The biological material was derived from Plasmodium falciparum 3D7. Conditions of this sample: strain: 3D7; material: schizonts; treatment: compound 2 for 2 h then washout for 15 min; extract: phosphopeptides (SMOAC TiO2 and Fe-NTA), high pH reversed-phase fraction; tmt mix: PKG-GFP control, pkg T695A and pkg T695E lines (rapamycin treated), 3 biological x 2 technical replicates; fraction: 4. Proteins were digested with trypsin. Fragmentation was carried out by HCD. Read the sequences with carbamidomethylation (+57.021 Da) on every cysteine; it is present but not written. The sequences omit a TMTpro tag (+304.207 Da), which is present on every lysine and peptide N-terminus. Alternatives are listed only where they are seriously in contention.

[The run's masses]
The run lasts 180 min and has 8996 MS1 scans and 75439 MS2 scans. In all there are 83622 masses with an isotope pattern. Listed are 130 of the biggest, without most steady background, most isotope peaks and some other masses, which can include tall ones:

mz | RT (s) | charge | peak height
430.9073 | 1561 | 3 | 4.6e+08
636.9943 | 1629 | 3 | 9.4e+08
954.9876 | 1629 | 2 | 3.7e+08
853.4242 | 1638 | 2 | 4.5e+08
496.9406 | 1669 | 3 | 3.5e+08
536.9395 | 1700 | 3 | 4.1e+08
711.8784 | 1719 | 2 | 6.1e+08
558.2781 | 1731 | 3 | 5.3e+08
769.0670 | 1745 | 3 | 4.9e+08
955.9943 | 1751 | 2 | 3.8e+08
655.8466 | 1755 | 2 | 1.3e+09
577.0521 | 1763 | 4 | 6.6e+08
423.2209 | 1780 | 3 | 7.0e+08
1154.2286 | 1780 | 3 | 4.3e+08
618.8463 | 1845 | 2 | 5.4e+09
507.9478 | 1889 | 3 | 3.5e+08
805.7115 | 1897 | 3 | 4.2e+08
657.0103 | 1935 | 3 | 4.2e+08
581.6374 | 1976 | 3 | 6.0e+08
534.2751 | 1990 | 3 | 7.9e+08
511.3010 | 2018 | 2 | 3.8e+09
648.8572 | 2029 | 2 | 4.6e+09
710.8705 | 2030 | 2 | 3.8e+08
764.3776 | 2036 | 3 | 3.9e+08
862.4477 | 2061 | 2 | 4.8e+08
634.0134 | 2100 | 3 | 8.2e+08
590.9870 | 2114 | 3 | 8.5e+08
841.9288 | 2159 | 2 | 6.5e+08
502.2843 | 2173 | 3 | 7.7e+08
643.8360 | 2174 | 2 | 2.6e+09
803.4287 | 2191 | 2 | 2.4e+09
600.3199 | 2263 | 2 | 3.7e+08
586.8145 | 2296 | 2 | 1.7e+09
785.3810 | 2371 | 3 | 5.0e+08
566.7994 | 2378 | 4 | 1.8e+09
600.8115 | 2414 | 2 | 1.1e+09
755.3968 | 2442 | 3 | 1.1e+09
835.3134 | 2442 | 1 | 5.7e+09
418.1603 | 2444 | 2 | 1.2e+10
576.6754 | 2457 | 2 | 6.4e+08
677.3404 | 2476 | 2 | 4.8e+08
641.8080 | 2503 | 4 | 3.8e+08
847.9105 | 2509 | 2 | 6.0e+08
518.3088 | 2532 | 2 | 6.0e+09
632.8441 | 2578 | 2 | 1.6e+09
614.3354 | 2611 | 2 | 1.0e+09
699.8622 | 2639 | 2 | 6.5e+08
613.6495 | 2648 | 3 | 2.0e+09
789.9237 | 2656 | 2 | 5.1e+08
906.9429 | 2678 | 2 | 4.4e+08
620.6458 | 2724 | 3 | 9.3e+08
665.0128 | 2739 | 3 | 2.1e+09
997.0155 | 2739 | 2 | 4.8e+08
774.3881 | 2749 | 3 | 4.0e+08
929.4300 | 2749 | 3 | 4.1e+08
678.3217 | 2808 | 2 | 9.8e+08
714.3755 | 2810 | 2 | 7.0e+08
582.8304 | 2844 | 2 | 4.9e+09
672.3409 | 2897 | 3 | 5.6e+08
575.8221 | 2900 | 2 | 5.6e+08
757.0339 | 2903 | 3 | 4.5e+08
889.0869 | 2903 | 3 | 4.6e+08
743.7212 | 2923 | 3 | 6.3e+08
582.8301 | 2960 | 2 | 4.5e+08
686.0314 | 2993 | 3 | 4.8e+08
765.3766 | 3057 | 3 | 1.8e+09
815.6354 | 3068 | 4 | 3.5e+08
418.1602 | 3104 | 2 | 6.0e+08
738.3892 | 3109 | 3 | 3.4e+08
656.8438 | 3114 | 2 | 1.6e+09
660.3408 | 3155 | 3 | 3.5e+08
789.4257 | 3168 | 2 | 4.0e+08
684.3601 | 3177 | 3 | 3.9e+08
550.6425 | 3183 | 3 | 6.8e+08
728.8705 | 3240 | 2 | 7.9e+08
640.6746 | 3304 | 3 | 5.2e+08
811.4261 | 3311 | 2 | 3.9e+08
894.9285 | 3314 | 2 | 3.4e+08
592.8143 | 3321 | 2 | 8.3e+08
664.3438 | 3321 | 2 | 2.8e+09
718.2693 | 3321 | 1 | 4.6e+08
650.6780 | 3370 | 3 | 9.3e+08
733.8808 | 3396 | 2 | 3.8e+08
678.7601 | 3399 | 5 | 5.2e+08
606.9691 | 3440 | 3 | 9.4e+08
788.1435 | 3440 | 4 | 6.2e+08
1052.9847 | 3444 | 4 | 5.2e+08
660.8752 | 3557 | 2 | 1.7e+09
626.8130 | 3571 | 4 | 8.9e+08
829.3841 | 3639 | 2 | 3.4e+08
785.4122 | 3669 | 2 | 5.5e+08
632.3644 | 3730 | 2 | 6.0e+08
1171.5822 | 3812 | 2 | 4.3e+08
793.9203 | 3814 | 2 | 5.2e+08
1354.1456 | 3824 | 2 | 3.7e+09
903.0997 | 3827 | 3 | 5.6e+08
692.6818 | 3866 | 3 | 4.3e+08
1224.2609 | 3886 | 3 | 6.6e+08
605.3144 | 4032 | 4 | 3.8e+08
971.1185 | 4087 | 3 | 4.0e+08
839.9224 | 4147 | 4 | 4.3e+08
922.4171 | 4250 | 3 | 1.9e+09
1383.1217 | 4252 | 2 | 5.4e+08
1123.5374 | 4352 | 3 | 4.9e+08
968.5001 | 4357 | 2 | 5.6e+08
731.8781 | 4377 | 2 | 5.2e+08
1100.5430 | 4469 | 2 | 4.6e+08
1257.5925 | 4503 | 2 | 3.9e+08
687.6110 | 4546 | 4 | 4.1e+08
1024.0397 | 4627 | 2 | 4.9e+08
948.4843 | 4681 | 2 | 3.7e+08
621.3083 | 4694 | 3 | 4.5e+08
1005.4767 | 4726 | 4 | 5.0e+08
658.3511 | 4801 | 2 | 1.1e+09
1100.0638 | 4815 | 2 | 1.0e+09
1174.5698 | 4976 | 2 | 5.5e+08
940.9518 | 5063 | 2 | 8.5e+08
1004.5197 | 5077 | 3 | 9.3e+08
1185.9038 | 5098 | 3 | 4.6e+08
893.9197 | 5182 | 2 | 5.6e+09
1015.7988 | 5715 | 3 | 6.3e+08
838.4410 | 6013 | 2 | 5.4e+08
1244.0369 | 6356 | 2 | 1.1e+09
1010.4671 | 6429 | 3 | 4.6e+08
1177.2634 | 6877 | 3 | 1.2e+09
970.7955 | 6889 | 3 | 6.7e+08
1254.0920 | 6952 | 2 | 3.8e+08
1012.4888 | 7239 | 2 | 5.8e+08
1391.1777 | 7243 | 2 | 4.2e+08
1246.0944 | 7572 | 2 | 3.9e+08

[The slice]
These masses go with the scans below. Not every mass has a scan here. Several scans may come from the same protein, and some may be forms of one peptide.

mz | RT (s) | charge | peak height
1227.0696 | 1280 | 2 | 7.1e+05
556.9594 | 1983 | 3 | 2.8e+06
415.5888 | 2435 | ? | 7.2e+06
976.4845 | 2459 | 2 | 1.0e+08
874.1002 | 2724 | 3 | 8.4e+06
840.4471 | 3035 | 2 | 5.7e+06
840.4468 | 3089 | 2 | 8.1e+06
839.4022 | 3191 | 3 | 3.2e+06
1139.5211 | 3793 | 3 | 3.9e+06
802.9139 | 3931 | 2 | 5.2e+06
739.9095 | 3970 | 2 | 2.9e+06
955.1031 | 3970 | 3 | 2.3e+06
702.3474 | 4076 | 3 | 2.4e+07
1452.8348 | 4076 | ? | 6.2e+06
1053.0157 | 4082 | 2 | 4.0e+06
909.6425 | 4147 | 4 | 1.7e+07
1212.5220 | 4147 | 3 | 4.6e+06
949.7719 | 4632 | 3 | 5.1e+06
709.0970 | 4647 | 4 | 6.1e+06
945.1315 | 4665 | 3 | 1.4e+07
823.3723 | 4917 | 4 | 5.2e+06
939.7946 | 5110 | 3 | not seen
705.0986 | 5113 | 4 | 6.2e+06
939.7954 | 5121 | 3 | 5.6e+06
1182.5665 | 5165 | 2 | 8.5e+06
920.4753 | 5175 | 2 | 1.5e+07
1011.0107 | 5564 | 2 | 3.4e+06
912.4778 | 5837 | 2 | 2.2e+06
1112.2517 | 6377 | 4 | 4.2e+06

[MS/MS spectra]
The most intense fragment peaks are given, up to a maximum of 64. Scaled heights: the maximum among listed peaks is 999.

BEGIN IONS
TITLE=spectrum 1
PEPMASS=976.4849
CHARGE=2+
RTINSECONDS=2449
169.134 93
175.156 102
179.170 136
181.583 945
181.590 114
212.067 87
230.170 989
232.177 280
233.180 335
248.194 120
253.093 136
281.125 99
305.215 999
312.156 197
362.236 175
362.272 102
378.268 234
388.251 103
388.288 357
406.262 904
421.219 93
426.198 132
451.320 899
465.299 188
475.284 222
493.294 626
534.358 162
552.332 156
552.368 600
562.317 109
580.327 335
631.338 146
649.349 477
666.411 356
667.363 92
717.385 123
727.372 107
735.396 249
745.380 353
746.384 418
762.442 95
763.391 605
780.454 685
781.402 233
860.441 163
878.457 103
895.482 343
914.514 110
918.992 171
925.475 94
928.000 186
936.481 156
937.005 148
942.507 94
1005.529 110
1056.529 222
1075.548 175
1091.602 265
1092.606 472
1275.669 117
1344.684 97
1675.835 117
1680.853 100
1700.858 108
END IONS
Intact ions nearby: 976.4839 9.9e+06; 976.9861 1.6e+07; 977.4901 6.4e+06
First choice: TSSS(ph)NPVDNNTK
Assignment confidence: 98%
Protein: Uncharacterized protein (PF3D7_0504800, C0H4C4)
Peak identities: 305.22 cleaved tag, 312.16 internal-PVD, 378.27 a1+, 406.26 b1+, 426.20 internal-NPVD, 451.32 y1+, 465.30 a2+, 475.28 b2-H2O+, 493.29 b2+, 534.36 y2-H2O+, 552.33 a3+, 552.37 y2+, 562.32 b3-H2O+, 580.33 b3+, 649.35 b4-H3PO4+, 666.41 y3+, 762.44 y4-H2O+, 763.39 b5-H3PO4+, 780.45 y4+, 860.44 b6-H3PO4+, 878.46 y5-NH3+, 895.48 y5+, 1091.60 y7+

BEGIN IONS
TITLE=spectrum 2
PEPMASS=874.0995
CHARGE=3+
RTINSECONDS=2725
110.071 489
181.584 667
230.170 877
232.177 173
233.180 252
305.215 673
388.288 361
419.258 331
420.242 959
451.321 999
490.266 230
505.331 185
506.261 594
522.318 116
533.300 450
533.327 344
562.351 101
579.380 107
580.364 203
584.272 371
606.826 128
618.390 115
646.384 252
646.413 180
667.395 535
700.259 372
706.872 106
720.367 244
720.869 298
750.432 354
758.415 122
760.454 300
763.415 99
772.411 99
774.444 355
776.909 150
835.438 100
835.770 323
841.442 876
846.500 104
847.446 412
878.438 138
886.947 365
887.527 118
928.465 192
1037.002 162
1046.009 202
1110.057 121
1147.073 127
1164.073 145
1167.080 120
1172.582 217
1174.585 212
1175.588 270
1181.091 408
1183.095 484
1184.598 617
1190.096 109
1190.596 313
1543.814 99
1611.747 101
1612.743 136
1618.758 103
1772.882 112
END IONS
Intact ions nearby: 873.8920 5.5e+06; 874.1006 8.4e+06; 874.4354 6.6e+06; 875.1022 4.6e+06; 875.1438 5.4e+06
First choice: NNIQLRENQENDT(ph)SEK
Assignment confidence: 98%
Protein: Uncharacterized protein (PF3D7_0504800, C0H4C4)
Peak identities: 305.22 cleaved tag, 419.26 b1+, 451.32 y1+, 522.32 b6++, 533.30 b2+, 562.35 y2-H2O+, 580.36 y2+, 618.39 a3+, 646.38 b3+, 667.40 y3+, 750.43 y4-H3PO4+, 772.41 b10++, 774.44 b4+, 841.44 parent-H3PO4+++, 878.44 b12-NH3++, 886.95 b12++, 887.53 b5+, 928.47 b13-H3PO4++, 1543.81 b10+, 1772.88 b12+

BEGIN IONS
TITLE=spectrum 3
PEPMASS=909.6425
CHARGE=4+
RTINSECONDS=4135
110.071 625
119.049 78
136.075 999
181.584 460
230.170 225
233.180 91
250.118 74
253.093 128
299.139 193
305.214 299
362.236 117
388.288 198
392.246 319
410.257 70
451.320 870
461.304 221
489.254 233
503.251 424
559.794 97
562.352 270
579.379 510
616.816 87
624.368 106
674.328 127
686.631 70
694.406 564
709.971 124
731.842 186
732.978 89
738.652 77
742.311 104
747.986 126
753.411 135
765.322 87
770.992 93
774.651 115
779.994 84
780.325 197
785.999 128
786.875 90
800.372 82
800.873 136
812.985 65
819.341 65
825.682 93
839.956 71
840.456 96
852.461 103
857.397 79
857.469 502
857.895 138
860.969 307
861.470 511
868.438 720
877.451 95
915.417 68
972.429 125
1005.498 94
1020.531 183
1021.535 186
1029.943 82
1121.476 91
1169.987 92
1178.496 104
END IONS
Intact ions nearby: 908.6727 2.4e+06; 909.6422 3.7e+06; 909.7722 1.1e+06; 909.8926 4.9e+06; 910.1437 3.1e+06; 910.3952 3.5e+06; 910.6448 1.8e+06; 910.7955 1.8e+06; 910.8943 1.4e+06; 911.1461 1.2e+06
First choice: GVYEDHLNDDHNNDDS(ph)NNYYYDQK
Assignment confidence: 60%
Other candidates: GVYEDHLNDDHNNDDSNNY(ph)YYDQK [35%]
Protein: Uncharacterized protein (PF3D7_0504800, C0H4C4)
Peak identities, taking the likeliest candidate: 110.07 imm. H, 136.08 imm. Y, 253.09 internal-DH, 305.21 cleaved tag, 362.24 b1+, 451.32 y1+, 461.30 b2+, 503.25 b6++, 559.79 b7++, 562.35 y2-NH3+, 579.38 y2+, 616.82 b8++, 624.37 b3+, 674.33 b9++, 686.63 b15+++, 694.41 y3+, 731.84 b10++, 753.41 b4+, 800.37 b11++, 800.87 b11++ isotope, 819.34 y23++++, 857.40 b12++, 857.47 y4+, 857.90 b12++ isotope, 868.44 b5+, 1005.50 b6+, 1020.53 y5+, 1021.54 y5+ isotope

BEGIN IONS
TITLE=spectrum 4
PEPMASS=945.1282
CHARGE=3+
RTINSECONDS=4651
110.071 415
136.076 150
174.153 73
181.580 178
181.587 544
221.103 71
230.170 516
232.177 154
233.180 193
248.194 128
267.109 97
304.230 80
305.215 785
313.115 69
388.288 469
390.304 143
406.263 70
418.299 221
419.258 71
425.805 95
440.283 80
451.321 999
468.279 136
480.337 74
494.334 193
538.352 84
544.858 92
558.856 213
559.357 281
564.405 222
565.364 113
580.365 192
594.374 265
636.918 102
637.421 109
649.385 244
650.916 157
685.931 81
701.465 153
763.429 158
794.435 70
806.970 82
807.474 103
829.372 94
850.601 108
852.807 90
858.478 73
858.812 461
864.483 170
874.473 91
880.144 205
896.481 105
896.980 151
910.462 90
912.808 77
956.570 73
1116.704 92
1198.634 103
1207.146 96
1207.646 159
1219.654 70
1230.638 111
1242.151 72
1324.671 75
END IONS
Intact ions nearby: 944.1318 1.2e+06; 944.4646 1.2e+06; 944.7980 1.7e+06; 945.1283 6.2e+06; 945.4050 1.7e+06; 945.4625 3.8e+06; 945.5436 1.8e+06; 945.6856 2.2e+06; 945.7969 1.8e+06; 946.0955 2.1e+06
First choice: IKHEAIS(ph)ENDM(ox)NS(ph)EK
Assignment confidence: 99%
Protein: Uncharacterized protein (PF3D7_0504800, C0H4C4)
Peak identities: 110.07 imm. H, 305.22 cleaved tag, 390.30 a1+, 418.30 b1+, 425.81 b2++, 451.32 y1+, 494.33 b3++, 558.86 b4++, 559.36 b4++ isotope, 580.37 y2+, 594.37 b5++, 649.39 y3-H3PO4+, 650.92 b6++, 763.43 y4-H3PO4+, 806.97 b9-H3PO4++, 807.47 b9-H3PO4++ isotope, 850.60 b2+, 864.48 b10-H3PO4++, 910.46 y5-H3PO4+, 1116.70 b4+

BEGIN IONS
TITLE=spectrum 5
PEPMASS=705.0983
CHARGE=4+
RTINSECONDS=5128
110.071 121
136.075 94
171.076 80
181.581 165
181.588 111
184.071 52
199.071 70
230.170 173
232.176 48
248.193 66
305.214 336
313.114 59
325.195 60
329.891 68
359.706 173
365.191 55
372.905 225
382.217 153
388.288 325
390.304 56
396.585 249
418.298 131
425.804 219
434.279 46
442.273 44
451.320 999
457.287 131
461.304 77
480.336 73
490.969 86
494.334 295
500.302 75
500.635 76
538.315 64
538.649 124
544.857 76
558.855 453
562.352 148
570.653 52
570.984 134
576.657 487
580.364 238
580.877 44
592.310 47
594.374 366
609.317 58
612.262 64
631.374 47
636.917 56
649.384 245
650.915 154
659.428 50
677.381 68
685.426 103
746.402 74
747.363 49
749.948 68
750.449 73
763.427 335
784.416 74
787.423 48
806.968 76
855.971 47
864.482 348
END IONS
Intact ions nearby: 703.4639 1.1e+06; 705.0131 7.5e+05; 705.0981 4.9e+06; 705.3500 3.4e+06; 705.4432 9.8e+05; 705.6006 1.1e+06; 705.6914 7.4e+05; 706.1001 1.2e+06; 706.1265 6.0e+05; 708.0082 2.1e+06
Against scan 4, the neutral mass is about 16.00 Da lighter. The peaks in common include that scan's b1+, b2++, b3++, b4++, b5++, b6++, y1+ and y2+.
First choice: IKHEAIS(ph)ENDMNS(ph)EK
Assignment confidence: 99%
Protein: Uncharacterized protein (PF3D7_0504800, C0H4C4)
Peak identities: 110.07 imm. H, 305.21 cleaved tag, 325.20 y3-H3PO4++, 329.89 b3+++, 372.91 b4+++, 382.22 y4-H3PO4++, 390.30 a1+, 396.59 b5+++, 418.30 b1+, 425.80 b2++, 434.28 b6+++, 451.32 y1+, 494.33 b3++, 558.86 b4++, 562.35 y2-H2O+, 580.36 y2+, 594.37 b5++, 609.32 b10+++, 649.38 y3-H3PO4+, 650.92 b6++, 685.43 b7-H3PO4++, 747.36 y3+, 749.95 b8-H3PO4++, 750.45 b8-H3PO4++ isotope, 763.43 y4-H3PO4+, 806.97 b9-H3PO4++, 864.48 b10-H3PO4++

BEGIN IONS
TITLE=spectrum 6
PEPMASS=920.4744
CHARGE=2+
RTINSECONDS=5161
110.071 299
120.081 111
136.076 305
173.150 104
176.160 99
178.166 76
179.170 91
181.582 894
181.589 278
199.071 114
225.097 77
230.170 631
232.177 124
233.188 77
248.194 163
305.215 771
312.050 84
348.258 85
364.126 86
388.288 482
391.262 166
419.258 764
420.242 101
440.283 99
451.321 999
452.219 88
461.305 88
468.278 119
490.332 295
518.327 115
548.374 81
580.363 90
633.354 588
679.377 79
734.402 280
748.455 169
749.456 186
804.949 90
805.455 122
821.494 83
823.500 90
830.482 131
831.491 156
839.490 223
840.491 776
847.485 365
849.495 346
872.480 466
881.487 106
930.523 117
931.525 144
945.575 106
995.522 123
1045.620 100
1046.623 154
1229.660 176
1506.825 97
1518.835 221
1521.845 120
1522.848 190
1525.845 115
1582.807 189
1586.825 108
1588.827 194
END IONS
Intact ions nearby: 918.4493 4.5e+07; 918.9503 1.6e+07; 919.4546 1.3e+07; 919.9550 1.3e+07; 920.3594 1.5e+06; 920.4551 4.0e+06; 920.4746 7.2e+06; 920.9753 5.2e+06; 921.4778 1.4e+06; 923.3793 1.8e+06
First choice: NVDTLM(ox)LS(ph)DK
Assignment confidence: 99%
Protein: Uncharacterized protein (PF3D7_0504800, C0H4C4)
Peak identities: 305.22 cleaved tag, 391.26 a1+, 419.26 b1+, 451.32 y1+, 490.33 a2+, 518.33 b2+, 633.35 b3+, 734.40 b4+, 748.46 y4-H3PO4+, 847.49 b5+, 930.52 b6-CH4SO+

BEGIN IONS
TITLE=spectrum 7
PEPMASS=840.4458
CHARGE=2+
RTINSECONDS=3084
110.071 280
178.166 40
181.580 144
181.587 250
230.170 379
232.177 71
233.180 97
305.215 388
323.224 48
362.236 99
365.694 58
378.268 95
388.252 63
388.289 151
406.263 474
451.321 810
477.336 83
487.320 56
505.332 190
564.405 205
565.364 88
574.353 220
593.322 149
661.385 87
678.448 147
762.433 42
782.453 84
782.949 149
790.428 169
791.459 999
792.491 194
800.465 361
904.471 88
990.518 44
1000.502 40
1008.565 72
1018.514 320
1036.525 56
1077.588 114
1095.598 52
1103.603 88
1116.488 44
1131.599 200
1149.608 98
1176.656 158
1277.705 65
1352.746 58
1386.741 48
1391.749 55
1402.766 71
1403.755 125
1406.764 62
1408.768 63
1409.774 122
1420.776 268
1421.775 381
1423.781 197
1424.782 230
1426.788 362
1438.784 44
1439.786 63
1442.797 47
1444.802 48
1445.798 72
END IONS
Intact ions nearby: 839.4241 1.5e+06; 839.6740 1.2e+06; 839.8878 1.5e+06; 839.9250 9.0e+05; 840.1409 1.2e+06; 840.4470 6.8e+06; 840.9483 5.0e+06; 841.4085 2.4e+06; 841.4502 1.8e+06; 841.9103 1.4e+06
First choice: TVS(ph)SENNIK
Assignment confidence: 98%
Protein: Uncharacterized protein (PF3D7_0504800, C0H4C4)
Peak identities: 305.22 cleaved tag, 378.27 a1+, 406.26 b1+, 451.32 y1+, 477.34 a2+, 487.32 b2-H2O+, 505.33 b2+, 564.41 y2+, 574.35 b3-H3PO4+, 661.39 b4-H3PO4+, 678.45 y3+, 790.43 b5-H3PO4+, 791.46 parent-H3PO4++, 792.49 y4+, 904.47 b6-H3PO4+, 1008.57 y6+, 1018.51 b7-H3PO4+, 1077.59 y7-H3PO4+, 1116.49 b7+, 1131.60 b8-H3PO4+, 1176.66 y8-H3PO4+

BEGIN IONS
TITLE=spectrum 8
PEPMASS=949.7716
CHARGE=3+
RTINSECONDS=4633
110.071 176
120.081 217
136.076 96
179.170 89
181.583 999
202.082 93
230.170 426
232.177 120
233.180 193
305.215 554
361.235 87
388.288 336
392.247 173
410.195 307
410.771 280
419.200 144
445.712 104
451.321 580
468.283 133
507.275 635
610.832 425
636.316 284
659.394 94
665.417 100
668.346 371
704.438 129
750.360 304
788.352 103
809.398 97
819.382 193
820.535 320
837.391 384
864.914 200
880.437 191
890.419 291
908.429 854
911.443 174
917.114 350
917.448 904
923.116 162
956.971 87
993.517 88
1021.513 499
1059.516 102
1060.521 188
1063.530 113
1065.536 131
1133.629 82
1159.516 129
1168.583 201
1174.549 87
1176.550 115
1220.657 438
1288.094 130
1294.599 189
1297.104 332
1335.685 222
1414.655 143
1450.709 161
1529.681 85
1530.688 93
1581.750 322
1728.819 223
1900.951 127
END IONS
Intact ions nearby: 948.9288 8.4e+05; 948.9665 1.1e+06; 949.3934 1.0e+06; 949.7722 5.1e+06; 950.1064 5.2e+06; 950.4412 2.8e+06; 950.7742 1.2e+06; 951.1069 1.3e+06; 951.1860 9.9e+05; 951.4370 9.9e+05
First choice: SDENSAIFMDDSES(ph)DVNRK
Assignment confidence: 75%
Other candidates: SDENSAIFMDDS(ph)ESDVNRK [25%]
Protein: tyrosine--tRNA ligase (PF3D7_0807900, Q8IAR7)
Peak identities, taking the likeliest candidate: 120.08 imm. F, 202.08 internal-NS, 305.22 cleaved tag, 361.24 y3++, 392.25 b1+, 410.77 y4++, 451.32 y1+, 468.28 y5++, 507.28 b2+, 610.83 y8-H3PO4++, 636.32 b3+, 668.35 y9-H3PO4++, 704.44 y3-NH3+, 750.36 b4+, 809.40 a5+, 819.38 b5-H2O+, 820.54 y4+, 837.39 b5+, 864.91 y12-H3PO4++, 880.44 a6+, 890.42 b6-H2O+, 908.43 b6+, 917.11 parent-H3PO4+++, 917.45 parent-H3PO4+++ isotope, 956.97 y14-H3PO4++, 993.52 a7+, 1021.51 b7+, 1133.63 y7-H3PO4+, 1168.58 b8+, 1220.66 y8-H3PO4+, 1335.69 y9-H3PO4+, 1414.66 b10+, 1450.71 y10-H3PO4+, 1529.68 b11+, 1530.69 y10-H2O+, 1581.75 y11-H3PO4+, 1728.82 y12-H3PO4+

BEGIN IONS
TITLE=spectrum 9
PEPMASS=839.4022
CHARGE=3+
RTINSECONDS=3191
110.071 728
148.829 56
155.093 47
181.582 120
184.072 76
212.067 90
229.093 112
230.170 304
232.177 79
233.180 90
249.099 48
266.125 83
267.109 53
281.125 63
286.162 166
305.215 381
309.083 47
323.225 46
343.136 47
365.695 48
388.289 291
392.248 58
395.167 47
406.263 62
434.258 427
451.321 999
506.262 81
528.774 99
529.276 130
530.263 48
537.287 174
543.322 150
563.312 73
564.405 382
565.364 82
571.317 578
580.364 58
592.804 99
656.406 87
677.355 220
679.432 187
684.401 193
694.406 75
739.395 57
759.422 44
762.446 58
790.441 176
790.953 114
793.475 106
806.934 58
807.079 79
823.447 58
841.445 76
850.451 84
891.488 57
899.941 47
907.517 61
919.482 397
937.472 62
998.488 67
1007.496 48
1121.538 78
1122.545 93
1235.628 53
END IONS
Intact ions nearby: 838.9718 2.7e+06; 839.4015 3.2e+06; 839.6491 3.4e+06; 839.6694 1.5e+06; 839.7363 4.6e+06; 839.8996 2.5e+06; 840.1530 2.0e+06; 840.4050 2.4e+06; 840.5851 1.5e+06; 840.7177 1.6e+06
First choice: SGNNLEHQLNS(ph)DENEK
Assignment confidence: 99%
Protein: Uncharacterized protein (PF3D7_0504800, C0H4C4)
Peak identities: 110.07 imm. H, 305.22 cleaved tag, 392.25 b1+, 395.17 internal-EHQ, 451.32 y1+, 528.77 b7++, 529.28 b7++ isotope, 563.31 b3+, 580.36 y2+, 592.80 b8++, 677.36 b4+, 694.41 y3+, 762.45 a5+, 790.44 b5+, 823.45 y4+, 891.49 a6+, 919.48 b6+, 1007.50 y6-H3PO4+, 1121.54 y7-H3PO4+, 1122.55 y7-H3PO4+ isotope

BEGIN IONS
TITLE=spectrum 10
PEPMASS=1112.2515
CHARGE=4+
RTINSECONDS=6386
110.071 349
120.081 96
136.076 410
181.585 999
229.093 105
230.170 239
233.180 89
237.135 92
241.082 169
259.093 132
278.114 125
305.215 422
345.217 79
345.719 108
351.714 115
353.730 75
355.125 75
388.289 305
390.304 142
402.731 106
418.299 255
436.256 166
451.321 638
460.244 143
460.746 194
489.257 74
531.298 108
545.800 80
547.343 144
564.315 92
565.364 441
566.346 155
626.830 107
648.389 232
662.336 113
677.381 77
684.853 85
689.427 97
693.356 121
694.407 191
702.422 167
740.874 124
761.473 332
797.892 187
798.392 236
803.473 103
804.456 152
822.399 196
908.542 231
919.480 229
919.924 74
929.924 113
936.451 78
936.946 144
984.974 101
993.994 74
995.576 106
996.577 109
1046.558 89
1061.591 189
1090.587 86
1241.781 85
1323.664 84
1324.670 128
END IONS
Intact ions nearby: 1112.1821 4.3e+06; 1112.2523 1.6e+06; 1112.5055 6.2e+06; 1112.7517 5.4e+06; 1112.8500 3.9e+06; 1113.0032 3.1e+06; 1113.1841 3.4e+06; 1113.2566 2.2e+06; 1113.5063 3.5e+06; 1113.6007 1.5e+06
First choice: RIDDDGIYNNNYNICS(ph)FIHVDNNNEENDQDK
Assignment confidence: 85%
Protein: Uncharacterized protein (PF3D7_0504800, C0H4C4)
Peak identities: 110.07 imm. H, 120.08 imm. F, 136.08 imm. Y, 305.22 cleaved tag, 345.22 b3++, 402.73 b4++, 451.32 y1+, 460.24 b5++, 566.35 y2+, 626.83 b8++, 677.38 y3-NH3+, 689.43 b3+, 694.41 y3+, 740.87 b10++, 797.89 b11++, 798.39 b11++ isotope, 804.46 b4+, 919.48 b5+, 936.45 b13++, 936.95 b13++ isotope

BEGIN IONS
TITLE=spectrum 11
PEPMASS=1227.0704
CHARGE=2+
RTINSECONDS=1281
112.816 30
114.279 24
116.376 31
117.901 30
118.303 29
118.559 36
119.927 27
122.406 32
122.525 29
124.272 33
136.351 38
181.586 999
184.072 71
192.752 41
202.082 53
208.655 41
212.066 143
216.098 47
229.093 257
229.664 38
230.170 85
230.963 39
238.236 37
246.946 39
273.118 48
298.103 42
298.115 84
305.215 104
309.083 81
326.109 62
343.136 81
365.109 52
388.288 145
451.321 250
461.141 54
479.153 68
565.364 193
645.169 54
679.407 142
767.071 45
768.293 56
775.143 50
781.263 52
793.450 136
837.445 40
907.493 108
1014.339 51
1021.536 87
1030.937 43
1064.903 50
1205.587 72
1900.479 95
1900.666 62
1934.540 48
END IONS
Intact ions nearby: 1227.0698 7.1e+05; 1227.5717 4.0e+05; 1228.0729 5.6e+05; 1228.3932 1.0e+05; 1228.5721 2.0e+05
First choice: not identified

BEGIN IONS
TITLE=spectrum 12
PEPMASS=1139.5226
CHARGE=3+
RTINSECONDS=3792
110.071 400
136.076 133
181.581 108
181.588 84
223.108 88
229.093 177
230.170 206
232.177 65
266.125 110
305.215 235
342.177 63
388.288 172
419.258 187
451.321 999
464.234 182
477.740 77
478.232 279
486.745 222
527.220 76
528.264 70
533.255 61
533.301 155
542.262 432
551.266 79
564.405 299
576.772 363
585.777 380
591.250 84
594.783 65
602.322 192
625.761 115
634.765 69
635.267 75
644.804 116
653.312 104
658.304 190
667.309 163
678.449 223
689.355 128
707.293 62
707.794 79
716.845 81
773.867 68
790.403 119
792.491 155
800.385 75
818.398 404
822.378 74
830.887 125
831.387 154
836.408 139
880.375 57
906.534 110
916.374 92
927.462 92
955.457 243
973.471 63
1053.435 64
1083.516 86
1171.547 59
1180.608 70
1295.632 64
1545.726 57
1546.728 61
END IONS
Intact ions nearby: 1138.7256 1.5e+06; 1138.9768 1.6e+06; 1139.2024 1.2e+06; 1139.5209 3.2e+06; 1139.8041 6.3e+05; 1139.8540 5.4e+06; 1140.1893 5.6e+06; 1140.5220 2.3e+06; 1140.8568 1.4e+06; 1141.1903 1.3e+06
First choice: NNS(ph)SEHQSYVNNISYDNCNNNIK
Assignment confidence: 70%
Other candidates: NNSS(ph)EHQSYVNNISYDNCNNNIK [25%]
Protein: Uncharacterized protein (PF3D7_0504800, C0H4C4)
Peak identities, taking the likeliest candidate: 110.07 imm. H, 136.08 imm. Y, 229.09 internal-NN, 266.13 internal-HQ, 305.22 cleaved tag, 342.18 internal-NNI, 419.26 b1+, 451.32 y1+, 478.23 b6-H3PO4++, 527.22 b6++, 533.30 b2+, 542.26 b7-H3PO4++, 564.41 y2+, 585.78 b8-H3PO4++, 591.25 b7++, 602.32 b3-H3PO4+, 625.76 b8-H2O++, 634.77 b8++, 635.27 b8++ isotope, 667.31 b9-H3PO4++, 678.45 y3+, 689.36 b4-H3PO4+, 707.29 b9-H2O++, 707.79 b9-H2O++ isotope, 716.85 b10-H3PO4++, 773.87 b11-H3PO4++, 792.49 y4+, 818.40 b5-H3PO4+, 830.89 b12-H3PO4++, 831.39 b12-H3PO4++ isotope, 906.53 y5+, 916.37 b5+, 955.46 b6-H3PO4+, 1053.44 b6+, 1083.52 b7-H3PO4+, 1180.61 y7+, 1295.63 y8+, 1545.73 y10+, 1546.73 b11-H3PO4+

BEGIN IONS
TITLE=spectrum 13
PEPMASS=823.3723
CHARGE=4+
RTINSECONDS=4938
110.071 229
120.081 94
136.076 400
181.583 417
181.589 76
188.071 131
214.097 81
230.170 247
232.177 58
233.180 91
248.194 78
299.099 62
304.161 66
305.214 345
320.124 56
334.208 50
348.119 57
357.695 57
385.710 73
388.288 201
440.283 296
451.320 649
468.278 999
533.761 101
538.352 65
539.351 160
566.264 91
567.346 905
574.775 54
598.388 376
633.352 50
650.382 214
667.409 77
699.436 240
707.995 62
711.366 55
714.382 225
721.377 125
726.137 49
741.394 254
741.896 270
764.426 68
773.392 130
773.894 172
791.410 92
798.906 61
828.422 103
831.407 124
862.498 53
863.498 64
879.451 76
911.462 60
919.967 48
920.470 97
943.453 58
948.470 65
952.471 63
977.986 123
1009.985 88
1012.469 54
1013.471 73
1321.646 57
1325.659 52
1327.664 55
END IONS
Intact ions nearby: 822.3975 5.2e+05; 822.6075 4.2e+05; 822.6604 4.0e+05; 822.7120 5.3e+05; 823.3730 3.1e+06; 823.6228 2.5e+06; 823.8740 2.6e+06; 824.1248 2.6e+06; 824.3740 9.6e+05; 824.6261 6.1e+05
First choice: YVM(ox)NDS(ph)YDELDHRENM(ox)YTFK
Assignment confidence: 90%
Other candidates: YVM(ox)NDSY(ph)DELDHRENM(ox)YTFK [10%]
Protein: Uncharacterized protein (PF3D7_0504800, C0H4C4)
Peak identities, taking the likeliest candidate: 110.07 imm. H, 120.08 imm. F, 136.08 imm. Y, 305.21 cleaved tag, 440.28 a1+, 451.32 y1+, 468.28 b1+, 539.35 a2+, 567.35 b2+, 598.39 y2+, 650.38 b3-CH4SO+, 699.44 y3+, 714.38 b3+, 741.39 y9-CH4SO++, 741.90 y9-CH4SO++ isotope, 764.43 b4-CH4SO+, 773.39 y9++, 773.89 y9++ isotope, 828.42 b4+, 862.50 y4+, 879.45 b5-CH4SO+, 943.45 b5+, 1012.47 b6-H3PO4+

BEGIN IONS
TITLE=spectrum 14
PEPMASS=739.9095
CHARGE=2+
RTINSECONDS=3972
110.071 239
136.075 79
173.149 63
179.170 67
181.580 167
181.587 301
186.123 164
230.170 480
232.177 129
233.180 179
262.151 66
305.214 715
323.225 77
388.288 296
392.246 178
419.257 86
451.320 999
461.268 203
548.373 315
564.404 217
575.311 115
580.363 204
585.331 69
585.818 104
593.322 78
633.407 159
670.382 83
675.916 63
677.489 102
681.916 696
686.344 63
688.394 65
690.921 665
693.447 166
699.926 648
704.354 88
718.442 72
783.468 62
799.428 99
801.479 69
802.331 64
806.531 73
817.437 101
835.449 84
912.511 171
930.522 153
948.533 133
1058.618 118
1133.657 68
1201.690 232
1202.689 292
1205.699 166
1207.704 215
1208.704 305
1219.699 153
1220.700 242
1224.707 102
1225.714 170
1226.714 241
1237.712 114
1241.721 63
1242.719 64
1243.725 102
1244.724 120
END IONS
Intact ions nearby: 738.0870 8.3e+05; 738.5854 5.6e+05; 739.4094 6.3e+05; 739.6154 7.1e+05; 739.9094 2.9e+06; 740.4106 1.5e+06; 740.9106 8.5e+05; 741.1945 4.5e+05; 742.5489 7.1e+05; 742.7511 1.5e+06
First choice: SS(ph)NIIEK
Assignment confidence: 95%
Protein: Uncharacterized protein (PF3D7_0504800, C0H4C4)
Peak identities: 305.21 cleaved tag, 392.25 b1+, 451.32 y1+, 461.27 b2-H3PO4+, 575.31 b3-H3PO4+, 580.36 y2+, 688.39 b4-H3PO4+, 690.92 parent-H3PO4++, 693.45 y3+, 801.48 b5-H3PO4+, 806.53 y4+, 930.52 b6-H3PO4+

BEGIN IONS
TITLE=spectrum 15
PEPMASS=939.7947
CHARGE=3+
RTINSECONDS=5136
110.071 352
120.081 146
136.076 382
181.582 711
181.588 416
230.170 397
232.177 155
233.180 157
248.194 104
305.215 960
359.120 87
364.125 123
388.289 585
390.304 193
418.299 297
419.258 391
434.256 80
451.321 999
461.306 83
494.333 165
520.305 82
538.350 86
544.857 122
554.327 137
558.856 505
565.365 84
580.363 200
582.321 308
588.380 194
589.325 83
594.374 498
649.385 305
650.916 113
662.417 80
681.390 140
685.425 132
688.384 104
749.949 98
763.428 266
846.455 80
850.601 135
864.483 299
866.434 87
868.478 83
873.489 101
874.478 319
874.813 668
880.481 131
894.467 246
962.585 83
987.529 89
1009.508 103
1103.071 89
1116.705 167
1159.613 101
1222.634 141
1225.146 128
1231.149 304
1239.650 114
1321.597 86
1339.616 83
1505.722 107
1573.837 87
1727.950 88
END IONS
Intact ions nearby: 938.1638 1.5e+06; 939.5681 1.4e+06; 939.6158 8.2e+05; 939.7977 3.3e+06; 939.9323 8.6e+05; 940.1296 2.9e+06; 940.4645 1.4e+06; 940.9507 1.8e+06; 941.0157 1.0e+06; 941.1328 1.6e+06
Same neutral mass as scan 5, in a different charge state and at about the same time. The peaks in common include scan 5's b1+, b3++, b4++, b5++, b6++, y1+ and y2+.
First choice: IKHEAIS(ph)ENDMNS(ph)EK
Assignment confidence: 99%
Protein: Uncharacterized protein (PF3D7_0504800, C0H4C4)
Peak identities: 110.07 imm. H, 305.22 cleaved tag, 359.12 internal-END, 390.30 a1+, 418.30 b1+, 451.32 y1+, 494.33 b3++, 558.86 b4++, 580.36 y2+, 594.37 b5++, 649.39 y3-H3PO4+, 650.92 b6++, 685.43 b7-H3PO4++, 749.95 b8-H3PO4++, 763.43 y4-H3PO4+, 850.60 b2+, 864.48 b10-H3PO4++, 894.47 y5-H3PO4+, 1116.71 b4+, 1727.95 b10-H3PO4+

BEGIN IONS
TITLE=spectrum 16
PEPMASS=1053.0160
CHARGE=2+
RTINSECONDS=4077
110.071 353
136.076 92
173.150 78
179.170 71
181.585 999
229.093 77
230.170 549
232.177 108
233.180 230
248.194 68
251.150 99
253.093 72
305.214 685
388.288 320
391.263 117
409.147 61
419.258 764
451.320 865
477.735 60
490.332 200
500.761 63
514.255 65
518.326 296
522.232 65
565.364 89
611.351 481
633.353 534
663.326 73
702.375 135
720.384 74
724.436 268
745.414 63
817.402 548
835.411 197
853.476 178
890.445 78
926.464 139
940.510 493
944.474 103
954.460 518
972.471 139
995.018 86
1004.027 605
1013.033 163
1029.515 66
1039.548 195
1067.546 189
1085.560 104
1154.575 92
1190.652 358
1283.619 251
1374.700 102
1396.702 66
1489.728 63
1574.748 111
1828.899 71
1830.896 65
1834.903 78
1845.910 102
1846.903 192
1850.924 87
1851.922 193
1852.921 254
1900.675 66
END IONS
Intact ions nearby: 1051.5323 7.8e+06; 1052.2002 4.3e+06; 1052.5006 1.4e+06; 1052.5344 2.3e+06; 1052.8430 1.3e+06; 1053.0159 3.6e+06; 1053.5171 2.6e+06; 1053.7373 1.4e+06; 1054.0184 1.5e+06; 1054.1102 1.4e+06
First choice: NVDS(ph)DHLSELCK
Assignment confidence: 50%
Other candidates: NVDSDHLS(ph)ELCK [45%]
Protein: Uncharacterized protein (PF3D7_0504800, C0H4C4)
Peak identities, taking the likeliest candidate: 110.07 imm. H, 251.15 internal-HL, 253.09 internal-DH, 305.21 cleaved tag, 391.26 a1+, 419.26 b1+, 451.32 y1+, 477.74 b6-H3PO4++, 490.33 a2+, 518.33 b2+, 611.35 y2+, 633.35 b3+, 702.38 b4-H3PO4+, 724.44 y3+, 817.40 b5-H3PO4+, 853.48 y4+, 940.51 y5+, 954.46 b6-H3PO4+, 1004.03 parent-H3PO4++, 1067.55 b7-H3PO4+, 1154.58 b8-H3PO4+, 1190.65 y7+, 1283.62 b9-H3PO4+, 1374.70 y9-H3PO4+, 1396.70 b10-H3PO4+, 1489.73 y10-H3PO4+

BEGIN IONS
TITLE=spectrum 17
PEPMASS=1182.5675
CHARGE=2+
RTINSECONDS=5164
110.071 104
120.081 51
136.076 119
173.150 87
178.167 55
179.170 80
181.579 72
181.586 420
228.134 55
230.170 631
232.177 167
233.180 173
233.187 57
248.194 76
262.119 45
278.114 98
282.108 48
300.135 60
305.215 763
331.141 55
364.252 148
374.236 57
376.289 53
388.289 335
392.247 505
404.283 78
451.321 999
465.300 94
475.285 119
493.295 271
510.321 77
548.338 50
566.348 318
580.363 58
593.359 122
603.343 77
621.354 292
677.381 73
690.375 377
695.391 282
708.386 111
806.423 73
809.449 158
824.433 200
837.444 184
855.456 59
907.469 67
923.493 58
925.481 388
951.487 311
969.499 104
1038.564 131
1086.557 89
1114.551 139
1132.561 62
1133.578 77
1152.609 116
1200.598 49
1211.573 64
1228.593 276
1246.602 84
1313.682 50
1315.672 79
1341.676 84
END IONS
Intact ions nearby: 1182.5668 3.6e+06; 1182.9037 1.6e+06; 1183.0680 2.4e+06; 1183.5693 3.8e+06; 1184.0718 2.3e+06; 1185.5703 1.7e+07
First choice: STQS(ph)FNYNITEEDK
Assignment confidence: 99%
Protein: Uncharacterized protein (PF3D7_0504800, C0H4C4)
Peak identities: 120.08 imm. F, 136.08 imm. Y, 228.13 internal-NI, 262.12 internal-FN, 278.11 internal-NY, 305.22 cleaved tag, 364.25 a1+, 392.25 b1+, 451.32 y1+, 465.30 a2+, 475.29 b2-H2O+, 493.30 b2+, 548.34 y2-H2O+, 566.35 y2+, 593.36 a3+, 603.34 b3-H2O+, 621.35 b3+, 677.38 y3-H2O+, 690.38 b4-H3PO4+, 695.39 y3+, 806.42 y4-H2O+, 824.43 y4+, 837.44 b5-H3PO4+, 907.47 y5-H2O+, 925.48 y5+, 951.49 b6-H3PO4+, 1038.56 y6+, 1114.55 b7-H3PO4+, 1133.58 parent-H3PO4++, 1152.61 y7+, 1228.59 b8-H3PO4+, 1315.67 y8+, 1341.68 b9-H3PO4+

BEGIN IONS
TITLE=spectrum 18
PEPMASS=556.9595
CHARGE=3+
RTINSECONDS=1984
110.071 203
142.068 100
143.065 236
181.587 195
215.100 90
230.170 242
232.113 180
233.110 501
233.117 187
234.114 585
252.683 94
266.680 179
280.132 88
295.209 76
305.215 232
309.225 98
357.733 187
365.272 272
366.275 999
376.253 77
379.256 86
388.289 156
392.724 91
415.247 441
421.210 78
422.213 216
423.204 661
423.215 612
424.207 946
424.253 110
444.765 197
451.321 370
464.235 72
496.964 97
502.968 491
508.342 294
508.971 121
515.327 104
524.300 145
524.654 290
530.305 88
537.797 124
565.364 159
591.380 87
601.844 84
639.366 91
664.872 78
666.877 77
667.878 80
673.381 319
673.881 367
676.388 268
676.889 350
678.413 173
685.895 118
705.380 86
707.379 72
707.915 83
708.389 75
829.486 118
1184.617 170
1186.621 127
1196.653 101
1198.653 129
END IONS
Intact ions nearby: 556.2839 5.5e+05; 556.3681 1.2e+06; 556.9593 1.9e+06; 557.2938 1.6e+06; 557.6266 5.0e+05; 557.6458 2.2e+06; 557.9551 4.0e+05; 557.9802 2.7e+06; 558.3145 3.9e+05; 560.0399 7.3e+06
First choice: ARIS(ph)DSM(ox)GK
Assignment confidence: 90%
Protein: Uncharacterized protein (PF3D7_0504800, C0H4C4)
Peak identities: 266.68 b2++, 305.22 cleaved tag, 357.73 b4-H3PO4++, 376.25 b1+, 415.25 b5-H3PO4++, 451.32 y1+, 464.24 b5++, 508.34 y2+, 515.33 b2-NH3+, 524.30 parent-H3PO4+++, 591.38 y3-CH4SO+, 678.41 y4-CH4SO+, 829.49 b5-H3PO4+

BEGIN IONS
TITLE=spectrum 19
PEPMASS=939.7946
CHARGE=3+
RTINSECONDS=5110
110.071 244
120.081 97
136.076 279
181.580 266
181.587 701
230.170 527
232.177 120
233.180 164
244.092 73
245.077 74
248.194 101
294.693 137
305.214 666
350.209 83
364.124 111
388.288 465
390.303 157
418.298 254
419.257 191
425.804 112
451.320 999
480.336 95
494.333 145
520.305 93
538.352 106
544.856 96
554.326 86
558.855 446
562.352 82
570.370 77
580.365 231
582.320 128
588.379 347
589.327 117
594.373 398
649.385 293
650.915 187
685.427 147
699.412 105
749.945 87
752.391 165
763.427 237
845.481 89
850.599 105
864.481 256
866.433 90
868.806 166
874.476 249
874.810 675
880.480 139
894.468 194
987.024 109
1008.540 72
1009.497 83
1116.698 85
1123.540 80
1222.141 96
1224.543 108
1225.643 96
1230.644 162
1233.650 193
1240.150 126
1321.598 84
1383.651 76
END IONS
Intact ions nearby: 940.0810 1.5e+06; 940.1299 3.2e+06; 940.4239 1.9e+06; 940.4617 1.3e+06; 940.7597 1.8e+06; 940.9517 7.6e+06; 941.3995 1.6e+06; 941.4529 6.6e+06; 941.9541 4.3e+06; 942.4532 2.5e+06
The same precursor as scan 15 and at about the same time. The peaks in common include that scan's b2+, b3++, b4+, b4++, b5++, b6++, y1+ and y2+.
First choice: IKHEAIS(ph)ENDMNS(ph)EK
Assignment confidence: 99%
Protein: Uncharacterized protein (PF3D7_0504800, C0H4C4)
Peak identities: 110.07 imm. H, 305.21 cleaved tag, 390.30 a1+, 418.30 b1+, 425.80 b2++, 451.32 y1+, 494.33 b3++, 558.86 b4++, 562.35 y2-H2O+, 580.37 y2+, 594.37 b5++, 649.39 y3-H3PO4+, 650.92 b6++, 685.43 b7-H3PO4++, 699.41 internal-KHE, 749.95 b8-H3PO4++, 763.43 y4-H3PO4+, 850.60 b2+, 864.48 b10-H3PO4++, 894.47 y5-H3PO4+, 987.02 b12-H3PO4++, 1009.50 y6-H3PO4+, 1116.70 b4+, 1123.54 y7-H3PO4+

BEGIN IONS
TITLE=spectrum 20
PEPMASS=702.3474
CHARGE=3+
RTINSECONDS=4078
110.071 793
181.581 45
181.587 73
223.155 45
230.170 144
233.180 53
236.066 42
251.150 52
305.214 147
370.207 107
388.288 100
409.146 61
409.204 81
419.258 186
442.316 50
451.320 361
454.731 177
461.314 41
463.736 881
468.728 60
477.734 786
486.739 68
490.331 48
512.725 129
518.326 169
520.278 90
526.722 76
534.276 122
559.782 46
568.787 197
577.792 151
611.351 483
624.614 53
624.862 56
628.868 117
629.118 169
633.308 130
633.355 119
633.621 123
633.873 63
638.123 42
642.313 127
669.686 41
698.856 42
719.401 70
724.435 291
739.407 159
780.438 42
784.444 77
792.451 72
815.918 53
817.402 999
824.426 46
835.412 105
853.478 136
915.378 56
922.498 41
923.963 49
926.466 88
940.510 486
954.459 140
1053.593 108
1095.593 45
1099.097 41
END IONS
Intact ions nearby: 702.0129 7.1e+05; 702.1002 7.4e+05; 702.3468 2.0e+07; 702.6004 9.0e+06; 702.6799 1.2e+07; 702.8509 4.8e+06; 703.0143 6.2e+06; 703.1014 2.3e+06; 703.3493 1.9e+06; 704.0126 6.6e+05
First choice: NVDS(ph)DHLSELCK
Assignment confidence: 99%
Protein: Uncharacterized protein (PF3D7_0504800, C0H4C4)
Peak identities: 110.07 imm. H, 223.16 internal-HL-CO, 251.15 internal-HL, 305.21 cleaved tag, 419.26 b1+, 451.32 y1+, 477.73 b6-H3PO4++, 490.33 a2+, 518.33 b2+, 526.72 b6++, 534.28 b7-H3PO4++, 577.79 b8-H3PO4++, 611.35 y2+, 633.36 b3+, 642.31 b9-H3PO4++, 669.69 parent-H3PO4+++, 698.86 b10-H3PO4++, 724.44 y3+, 817.40 b5-H3PO4+, 853.48 y4+, 915.38 b5+, 922.50 y5-H2O+, 940.51 y5+, 954.46 b6-H3PO4+, 1053.59 y6+

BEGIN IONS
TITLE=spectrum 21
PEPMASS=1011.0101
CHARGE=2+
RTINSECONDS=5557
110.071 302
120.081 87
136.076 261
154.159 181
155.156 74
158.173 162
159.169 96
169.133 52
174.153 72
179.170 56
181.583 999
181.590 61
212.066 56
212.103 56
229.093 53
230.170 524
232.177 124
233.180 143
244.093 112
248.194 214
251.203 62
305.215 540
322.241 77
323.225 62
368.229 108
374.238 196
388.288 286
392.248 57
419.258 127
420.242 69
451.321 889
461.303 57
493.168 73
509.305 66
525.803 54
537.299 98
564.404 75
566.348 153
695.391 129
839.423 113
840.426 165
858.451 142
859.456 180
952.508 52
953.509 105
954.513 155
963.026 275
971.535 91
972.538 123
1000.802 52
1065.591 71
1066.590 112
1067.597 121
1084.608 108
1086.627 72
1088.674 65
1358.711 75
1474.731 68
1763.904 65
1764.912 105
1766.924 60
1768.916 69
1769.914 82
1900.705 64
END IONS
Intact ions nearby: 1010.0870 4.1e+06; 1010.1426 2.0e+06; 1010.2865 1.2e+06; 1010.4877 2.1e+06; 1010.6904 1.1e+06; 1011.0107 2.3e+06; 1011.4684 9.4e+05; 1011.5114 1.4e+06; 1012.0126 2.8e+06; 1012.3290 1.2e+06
First choice: SYS(ph)SQLLYEDK
Assignment confidence: 40%
Other candidates: SYSS(ph)QLLYEDK [35%]; S(ph)YSSQLLYEDK [20%]
Protein: Uncharacterized protein (PF3D7_0504800, C0H4C4)
Peak identities, taking the likeliest candidate: 136.08 imm. Y, 305.22 cleaved tag, 392.25 b1+, 451.32 y1+, 537.30 b2-H2O+, 566.35 y2+, 695.39 y3+, 839.42 b5-H3PO4+, 858.45 y4+, 952.51 b6-H3PO4+, 954.51 y5-NH3+, 971.54 y5+, 1065.59 b7-H3PO4+, 1067.60 y6-NH3+

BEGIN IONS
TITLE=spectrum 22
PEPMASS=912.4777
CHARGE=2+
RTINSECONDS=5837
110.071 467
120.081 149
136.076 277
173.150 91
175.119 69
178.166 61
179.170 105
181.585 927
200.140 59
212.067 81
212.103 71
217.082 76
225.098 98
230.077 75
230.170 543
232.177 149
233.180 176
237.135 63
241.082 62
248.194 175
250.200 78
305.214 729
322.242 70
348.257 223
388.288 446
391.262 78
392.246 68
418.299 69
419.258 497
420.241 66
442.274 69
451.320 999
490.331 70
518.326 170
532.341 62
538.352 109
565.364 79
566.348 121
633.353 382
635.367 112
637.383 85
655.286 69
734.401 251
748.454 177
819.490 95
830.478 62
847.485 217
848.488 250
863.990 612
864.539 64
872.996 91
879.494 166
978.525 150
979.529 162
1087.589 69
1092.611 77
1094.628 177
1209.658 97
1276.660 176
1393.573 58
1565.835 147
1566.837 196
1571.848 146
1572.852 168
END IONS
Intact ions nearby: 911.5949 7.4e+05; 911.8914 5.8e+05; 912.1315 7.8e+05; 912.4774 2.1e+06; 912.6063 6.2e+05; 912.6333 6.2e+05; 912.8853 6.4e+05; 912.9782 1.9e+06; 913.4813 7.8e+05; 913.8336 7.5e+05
Compared with scan 6, the neutral mass is about 15.99 Da lighter. Recurring here: scan 6's b1+, b2+, b3+, b4+, b5+ and y1+.
First choice: NVDTLMLS(ph)DK
Assignment confidence: 99%
Protein: Uncharacterized protein (PF3D7_0504800, C0H4C4)
Peak identities: 305.21 cleaved tag, 391.26 a1+, 419.26 b1+, 451.32 y1+, 490.33 a2+, 518.33 b2+, 566.35 y2+, 633.35 b3+, 635.37 y3-H3PO4+, 734.40 b4+, 748.45 y4-H3PO4+, 819.49 a5+, 847.49 b5+, 879.49 y5-H3PO4+, 978.53 b6+, 979.53 b6+ isotope

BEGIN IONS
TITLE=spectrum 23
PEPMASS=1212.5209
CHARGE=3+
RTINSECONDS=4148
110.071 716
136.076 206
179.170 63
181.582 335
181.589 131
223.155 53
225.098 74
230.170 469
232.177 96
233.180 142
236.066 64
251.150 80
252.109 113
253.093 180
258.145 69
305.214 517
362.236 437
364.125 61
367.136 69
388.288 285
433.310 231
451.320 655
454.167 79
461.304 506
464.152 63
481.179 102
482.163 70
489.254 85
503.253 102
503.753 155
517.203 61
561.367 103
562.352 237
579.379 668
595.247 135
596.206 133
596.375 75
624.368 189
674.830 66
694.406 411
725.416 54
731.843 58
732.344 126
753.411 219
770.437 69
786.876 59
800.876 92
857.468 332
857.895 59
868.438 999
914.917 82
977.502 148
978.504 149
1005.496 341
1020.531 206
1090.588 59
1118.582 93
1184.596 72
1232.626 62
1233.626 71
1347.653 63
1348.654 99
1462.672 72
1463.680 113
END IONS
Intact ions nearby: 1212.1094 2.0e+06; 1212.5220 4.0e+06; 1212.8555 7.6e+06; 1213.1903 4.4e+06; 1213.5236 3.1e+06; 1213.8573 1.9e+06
First choice: GVYEDHLNDDHNNDDS(ph)NNYYYDQK
Assignment confidence: 85%
Other candidates: GVYEDHLNDDHNNDDSNNY(ph)YYDQK [10%]
Protein: Uncharacterized protein (PF3D7_0504800, C0H4C4)
Peak identities, taking the likeliest candidate: 110.07 imm. H, 136.08 imm. Y, 223.16 internal-HL-CO, 225.10 internal-DH-CO, 251.15 internal-HL, 252.11 internal-HN, 253.09 internal-DH, 305.21 cleaved tag, 362.24 b1+, 367.14 internal-DHN, 433.31 a2+, 451.32 y1+, 461.30 b2+, 481.18 internal-DHNN, 482.16 internal-NDDH, 503.25 b6++, 561.37 y2-H2O+, 562.35 y2-NH3+, 579.38 y2+, 596.38 a3+, 624.37 b3+, 694.41 y3+, 725.42 a4+, 731.84 b10++, 753.41 b4+, 857.47 y4+, 868.44 b5+, 977.50 a6+, 978.50 a6+ isotope, 1005.50 b6+, 1020.53 y5+, 1090.59 a7+, 1118.58 b7+, 1232.63 b8+, 1233.63 b8+ isotope, 1347.65 b9+, 1348.65 b9+ isotope, 1462.67 b10+, 1463.68 b10+ isotope

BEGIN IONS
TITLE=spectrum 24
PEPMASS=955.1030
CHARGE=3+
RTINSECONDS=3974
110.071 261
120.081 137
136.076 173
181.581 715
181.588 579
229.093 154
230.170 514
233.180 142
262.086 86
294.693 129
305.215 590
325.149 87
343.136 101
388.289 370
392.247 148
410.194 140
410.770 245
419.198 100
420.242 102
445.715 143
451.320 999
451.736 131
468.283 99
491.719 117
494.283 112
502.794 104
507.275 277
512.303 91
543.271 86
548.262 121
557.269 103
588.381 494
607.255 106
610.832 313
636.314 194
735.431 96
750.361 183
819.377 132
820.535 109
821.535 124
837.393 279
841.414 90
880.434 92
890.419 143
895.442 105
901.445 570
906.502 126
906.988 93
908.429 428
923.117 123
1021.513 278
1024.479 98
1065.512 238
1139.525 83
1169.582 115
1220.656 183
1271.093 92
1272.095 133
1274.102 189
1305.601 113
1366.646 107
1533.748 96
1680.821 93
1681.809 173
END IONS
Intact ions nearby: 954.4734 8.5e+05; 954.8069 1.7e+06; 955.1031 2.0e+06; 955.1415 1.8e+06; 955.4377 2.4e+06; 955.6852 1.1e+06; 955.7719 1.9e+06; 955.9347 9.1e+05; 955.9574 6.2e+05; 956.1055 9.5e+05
First choice: SDENSAIFM(ox)DDSES(ph)DVNRK
Assignment confidence: 95%
Protein: tyrosine--tRNA ligase (PF3D7_0807900, Q8IAR7)
Peak identities: 120.08 imm. F, 305.22 cleaved tag, 392.25 b1+, 410.77 y4++, 451.32 y1+, 468.28 y5++, 502.79 y6-H3PO4++, 507.28 b2+, 543.27 y6-NH3++, 610.83 y8-H3PO4++, 636.31 b3+, 750.36 b4+, 819.38 b5-H2O+, 820.54 y4+, 837.39 b5+, 880.43 a6+, 890.42 b6-H2O+, 908.43 b6+, 1021.51 b7+, 1065.51 y16-H3PO4++, 1220.66 y8-H3PO4+, 1366.65 b10-CH4SO+

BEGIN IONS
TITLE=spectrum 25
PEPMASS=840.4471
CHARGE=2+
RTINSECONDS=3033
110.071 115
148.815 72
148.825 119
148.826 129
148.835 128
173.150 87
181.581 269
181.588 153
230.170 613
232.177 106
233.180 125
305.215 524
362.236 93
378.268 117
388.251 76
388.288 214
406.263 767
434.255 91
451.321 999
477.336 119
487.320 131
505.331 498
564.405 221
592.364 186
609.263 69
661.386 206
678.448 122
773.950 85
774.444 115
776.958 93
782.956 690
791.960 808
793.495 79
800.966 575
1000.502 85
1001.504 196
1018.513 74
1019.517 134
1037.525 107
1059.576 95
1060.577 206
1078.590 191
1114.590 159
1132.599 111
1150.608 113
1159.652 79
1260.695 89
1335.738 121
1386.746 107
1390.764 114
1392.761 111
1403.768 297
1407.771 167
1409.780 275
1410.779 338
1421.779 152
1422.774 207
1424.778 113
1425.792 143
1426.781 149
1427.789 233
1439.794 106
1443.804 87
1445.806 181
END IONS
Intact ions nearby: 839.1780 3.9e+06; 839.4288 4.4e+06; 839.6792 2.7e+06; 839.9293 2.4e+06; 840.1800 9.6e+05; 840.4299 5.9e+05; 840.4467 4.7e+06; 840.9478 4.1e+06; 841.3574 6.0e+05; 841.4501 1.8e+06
Same precursor as scan 7. A modification may sit on another residue here, which would move the fragments between the two sites. The peaks in common include that scan's b1+, b2+, y1+, y2+ and y3+.
First choice: TVSS(ph)ENNIK
Assignment confidence: 98%
Protein: Uncharacterized protein (PF3D7_0504800, C0H4C4)
Peak identities: 305.22 cleaved tag, 378.27 a1+, 406.26 b1+, 451.32 y1+, 477.34 a2+, 487.32 b2-H2O+, 505.33 b2+, 564.41 y2+, 592.36 b3+, 661.39 b4-H3PO4+, 678.45 y3+, 1018.51 b7-H3PO4+

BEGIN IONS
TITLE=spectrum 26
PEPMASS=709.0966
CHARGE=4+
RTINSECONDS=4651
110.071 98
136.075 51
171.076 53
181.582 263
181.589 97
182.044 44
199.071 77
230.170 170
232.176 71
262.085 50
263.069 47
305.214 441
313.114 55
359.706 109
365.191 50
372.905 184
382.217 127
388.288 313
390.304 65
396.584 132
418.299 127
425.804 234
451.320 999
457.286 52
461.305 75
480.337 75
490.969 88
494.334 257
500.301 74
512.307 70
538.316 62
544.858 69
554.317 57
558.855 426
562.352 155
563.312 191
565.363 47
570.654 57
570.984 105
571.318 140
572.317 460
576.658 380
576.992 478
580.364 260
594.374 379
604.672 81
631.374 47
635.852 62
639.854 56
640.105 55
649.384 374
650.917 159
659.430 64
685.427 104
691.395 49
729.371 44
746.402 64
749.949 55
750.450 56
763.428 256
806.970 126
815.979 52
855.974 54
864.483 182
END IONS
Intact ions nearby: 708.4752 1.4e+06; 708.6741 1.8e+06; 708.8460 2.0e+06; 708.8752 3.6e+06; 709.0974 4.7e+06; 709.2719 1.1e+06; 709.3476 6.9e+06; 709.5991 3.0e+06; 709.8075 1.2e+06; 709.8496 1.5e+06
Same neutral mass as scan 4, at another charge and at about the same time. Recurring here: that scan's b1+, b2++, b3++, b4++, b5++, b6++, y1+ and y2+.
First choice: IKHEAIS(ph)ENDM(ox)NS(ph)EK
Assignment confidence: 99%
Protein: Uncharacterized protein (PF3D7_0504800, C0H4C4)
Peak identities: 110.07 imm. H, 262.09 internal-M(ox)N, 263.07 internal-DM(ox), 305.21 cleaved tag, 372.91 b4+++, 382.22 y4-H3PO4++, 390.30 a1+, 396.58 b5+++, 418.30 b1+, 425.80 b2++, 451.32 y1+, 494.33 b3++, 558.86 b4++, 562.35 y2-H2O+, 580.36 y2+, 594.37 b5++, 649.38 y3-H3PO4+, 650.92 b6++, 685.43 b7-H3PO4++, 749.95 b8-H3PO4++, 750.45 b8-H3PO4++ isotope, 763.43 y4-H3PO4+, 806.97 b9-H3PO4++, 864.48 b10-H3PO4++

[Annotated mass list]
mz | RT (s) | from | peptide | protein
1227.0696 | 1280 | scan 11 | not assigned | -
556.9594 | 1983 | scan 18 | ARIS(ph)DSM(ox)GK | Uncharacterized protein (C0H4C4)
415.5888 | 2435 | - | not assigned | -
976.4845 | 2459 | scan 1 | TSSS(ph)NPVDNNTK | Uncharacterized protein (C0H4C4)
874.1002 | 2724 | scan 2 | NNIQLRENQENDT(ph)SEK | Uncharacterized protein (C0H4C4)
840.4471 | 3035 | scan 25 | TVSS(ph)ENNIK | Uncharacterized protein (C0H4C4)
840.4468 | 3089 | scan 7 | TVS(ph)SENNIK | Uncharacterized protein (C0H4C4)
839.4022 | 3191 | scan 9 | SGNNLEHQLNS(ph)DENEK | Uncharacterized protein (C0H4C4)
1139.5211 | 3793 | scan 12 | NNS(ph)SEHQSYVNNISYDNCNNNIK (site uncertain) | Uncharacterized protein (C0H4C4)
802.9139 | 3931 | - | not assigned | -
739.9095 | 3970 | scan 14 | SS(ph)NIIEK | Uncharacterized protein (C0H4C4)
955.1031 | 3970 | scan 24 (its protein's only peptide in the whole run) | SDENSAIFM(ox)DDSES(ph)DVNRK | tyrosine--tRNA ligase (Q8IAR7) (rests on one peptide)
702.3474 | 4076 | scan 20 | NVDS(ph)DHLSELCK | Uncharacterized protein (C0H4C4)
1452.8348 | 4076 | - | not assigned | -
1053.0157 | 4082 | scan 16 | NVDS(ph)DHLSELCK (site uncertain) | Uncharacterized protein (C0H4C4)
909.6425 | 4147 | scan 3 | GVYEDHLNDDHNNDDS(ph)NNYYYDQK (site uncertain) | Uncharacterized protein (C0H4C4)
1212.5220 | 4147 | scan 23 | GVYEDHLNDDHNNDDS(ph)NNYYYDQK (site uncertain) | Uncharacterized protein (C0H4C4)
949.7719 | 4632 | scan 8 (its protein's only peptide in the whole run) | SDENSAIFMDDSES(ph)DVNRK (site uncertain) | tyrosine--tRNA ligase (Q8IAR7) (rests on one peptide)
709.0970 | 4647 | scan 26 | IKHEAIS(ph)ENDM(ox)NS(ph)EK | Uncharacterized protein (C0H4C4)
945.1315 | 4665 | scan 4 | IKHEAIS(ph)ENDM(ox)NS(ph)EK | Uncharacterized protein (C0H4C4)
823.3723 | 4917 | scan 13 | YVM(ox)NDS(ph)YDELDHRENM(ox)YTFK (site uncertain) | Uncharacterized protein (C0H4C4)
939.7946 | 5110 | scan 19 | IKHEAIS(ph)ENDMNS(ph)EK | Uncharacterized protein (C0H4C4)
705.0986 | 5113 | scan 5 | IKHEAIS(ph)ENDMNS(ph)EK | Uncharacterized protein (C0H4C4)
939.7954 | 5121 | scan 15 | IKHEAIS(ph)ENDMNS(ph)EK | Uncharacterized protein (C0H4C4)
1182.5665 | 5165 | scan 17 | STQS(ph)FNYNITEEDK | Uncharacterized protein (C0H4C4)
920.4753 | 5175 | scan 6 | NVDTLM(ox)LS(ph)DK | Uncharacterized protein (C0H4C4)
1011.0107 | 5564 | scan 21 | SYS(ph)SQLLYEDK (site uncertain) | Uncharacterized protein (C0H4C4)
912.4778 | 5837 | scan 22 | NVDTLMLS(ph)DK | Uncharacterized protein (C0H4C4)
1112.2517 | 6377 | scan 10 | RIDDDGIYNNNYNICS(ph)FIHVDNNNEENDQDK | Uncharacterized protein (C0H4C4)

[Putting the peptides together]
- Scans 1, 2, 3, 4, 5, 6, 7, 9, 10, 12, 13, 14, 15, 16, 17, 18, 19, 20, 21, 22, 23, 25 and 26: 15 peptides of Uncharacterized protein (PF3D7_0504800, C0H4C4). These scans cover residues 172-185, 525-550, 706-728, 743-749, 915-923, 1091-1100, 1127-1142, 1547-1578, 1942-1957, 2139-2162, 4681-4701 and 5081-5111 of its 5639 residues.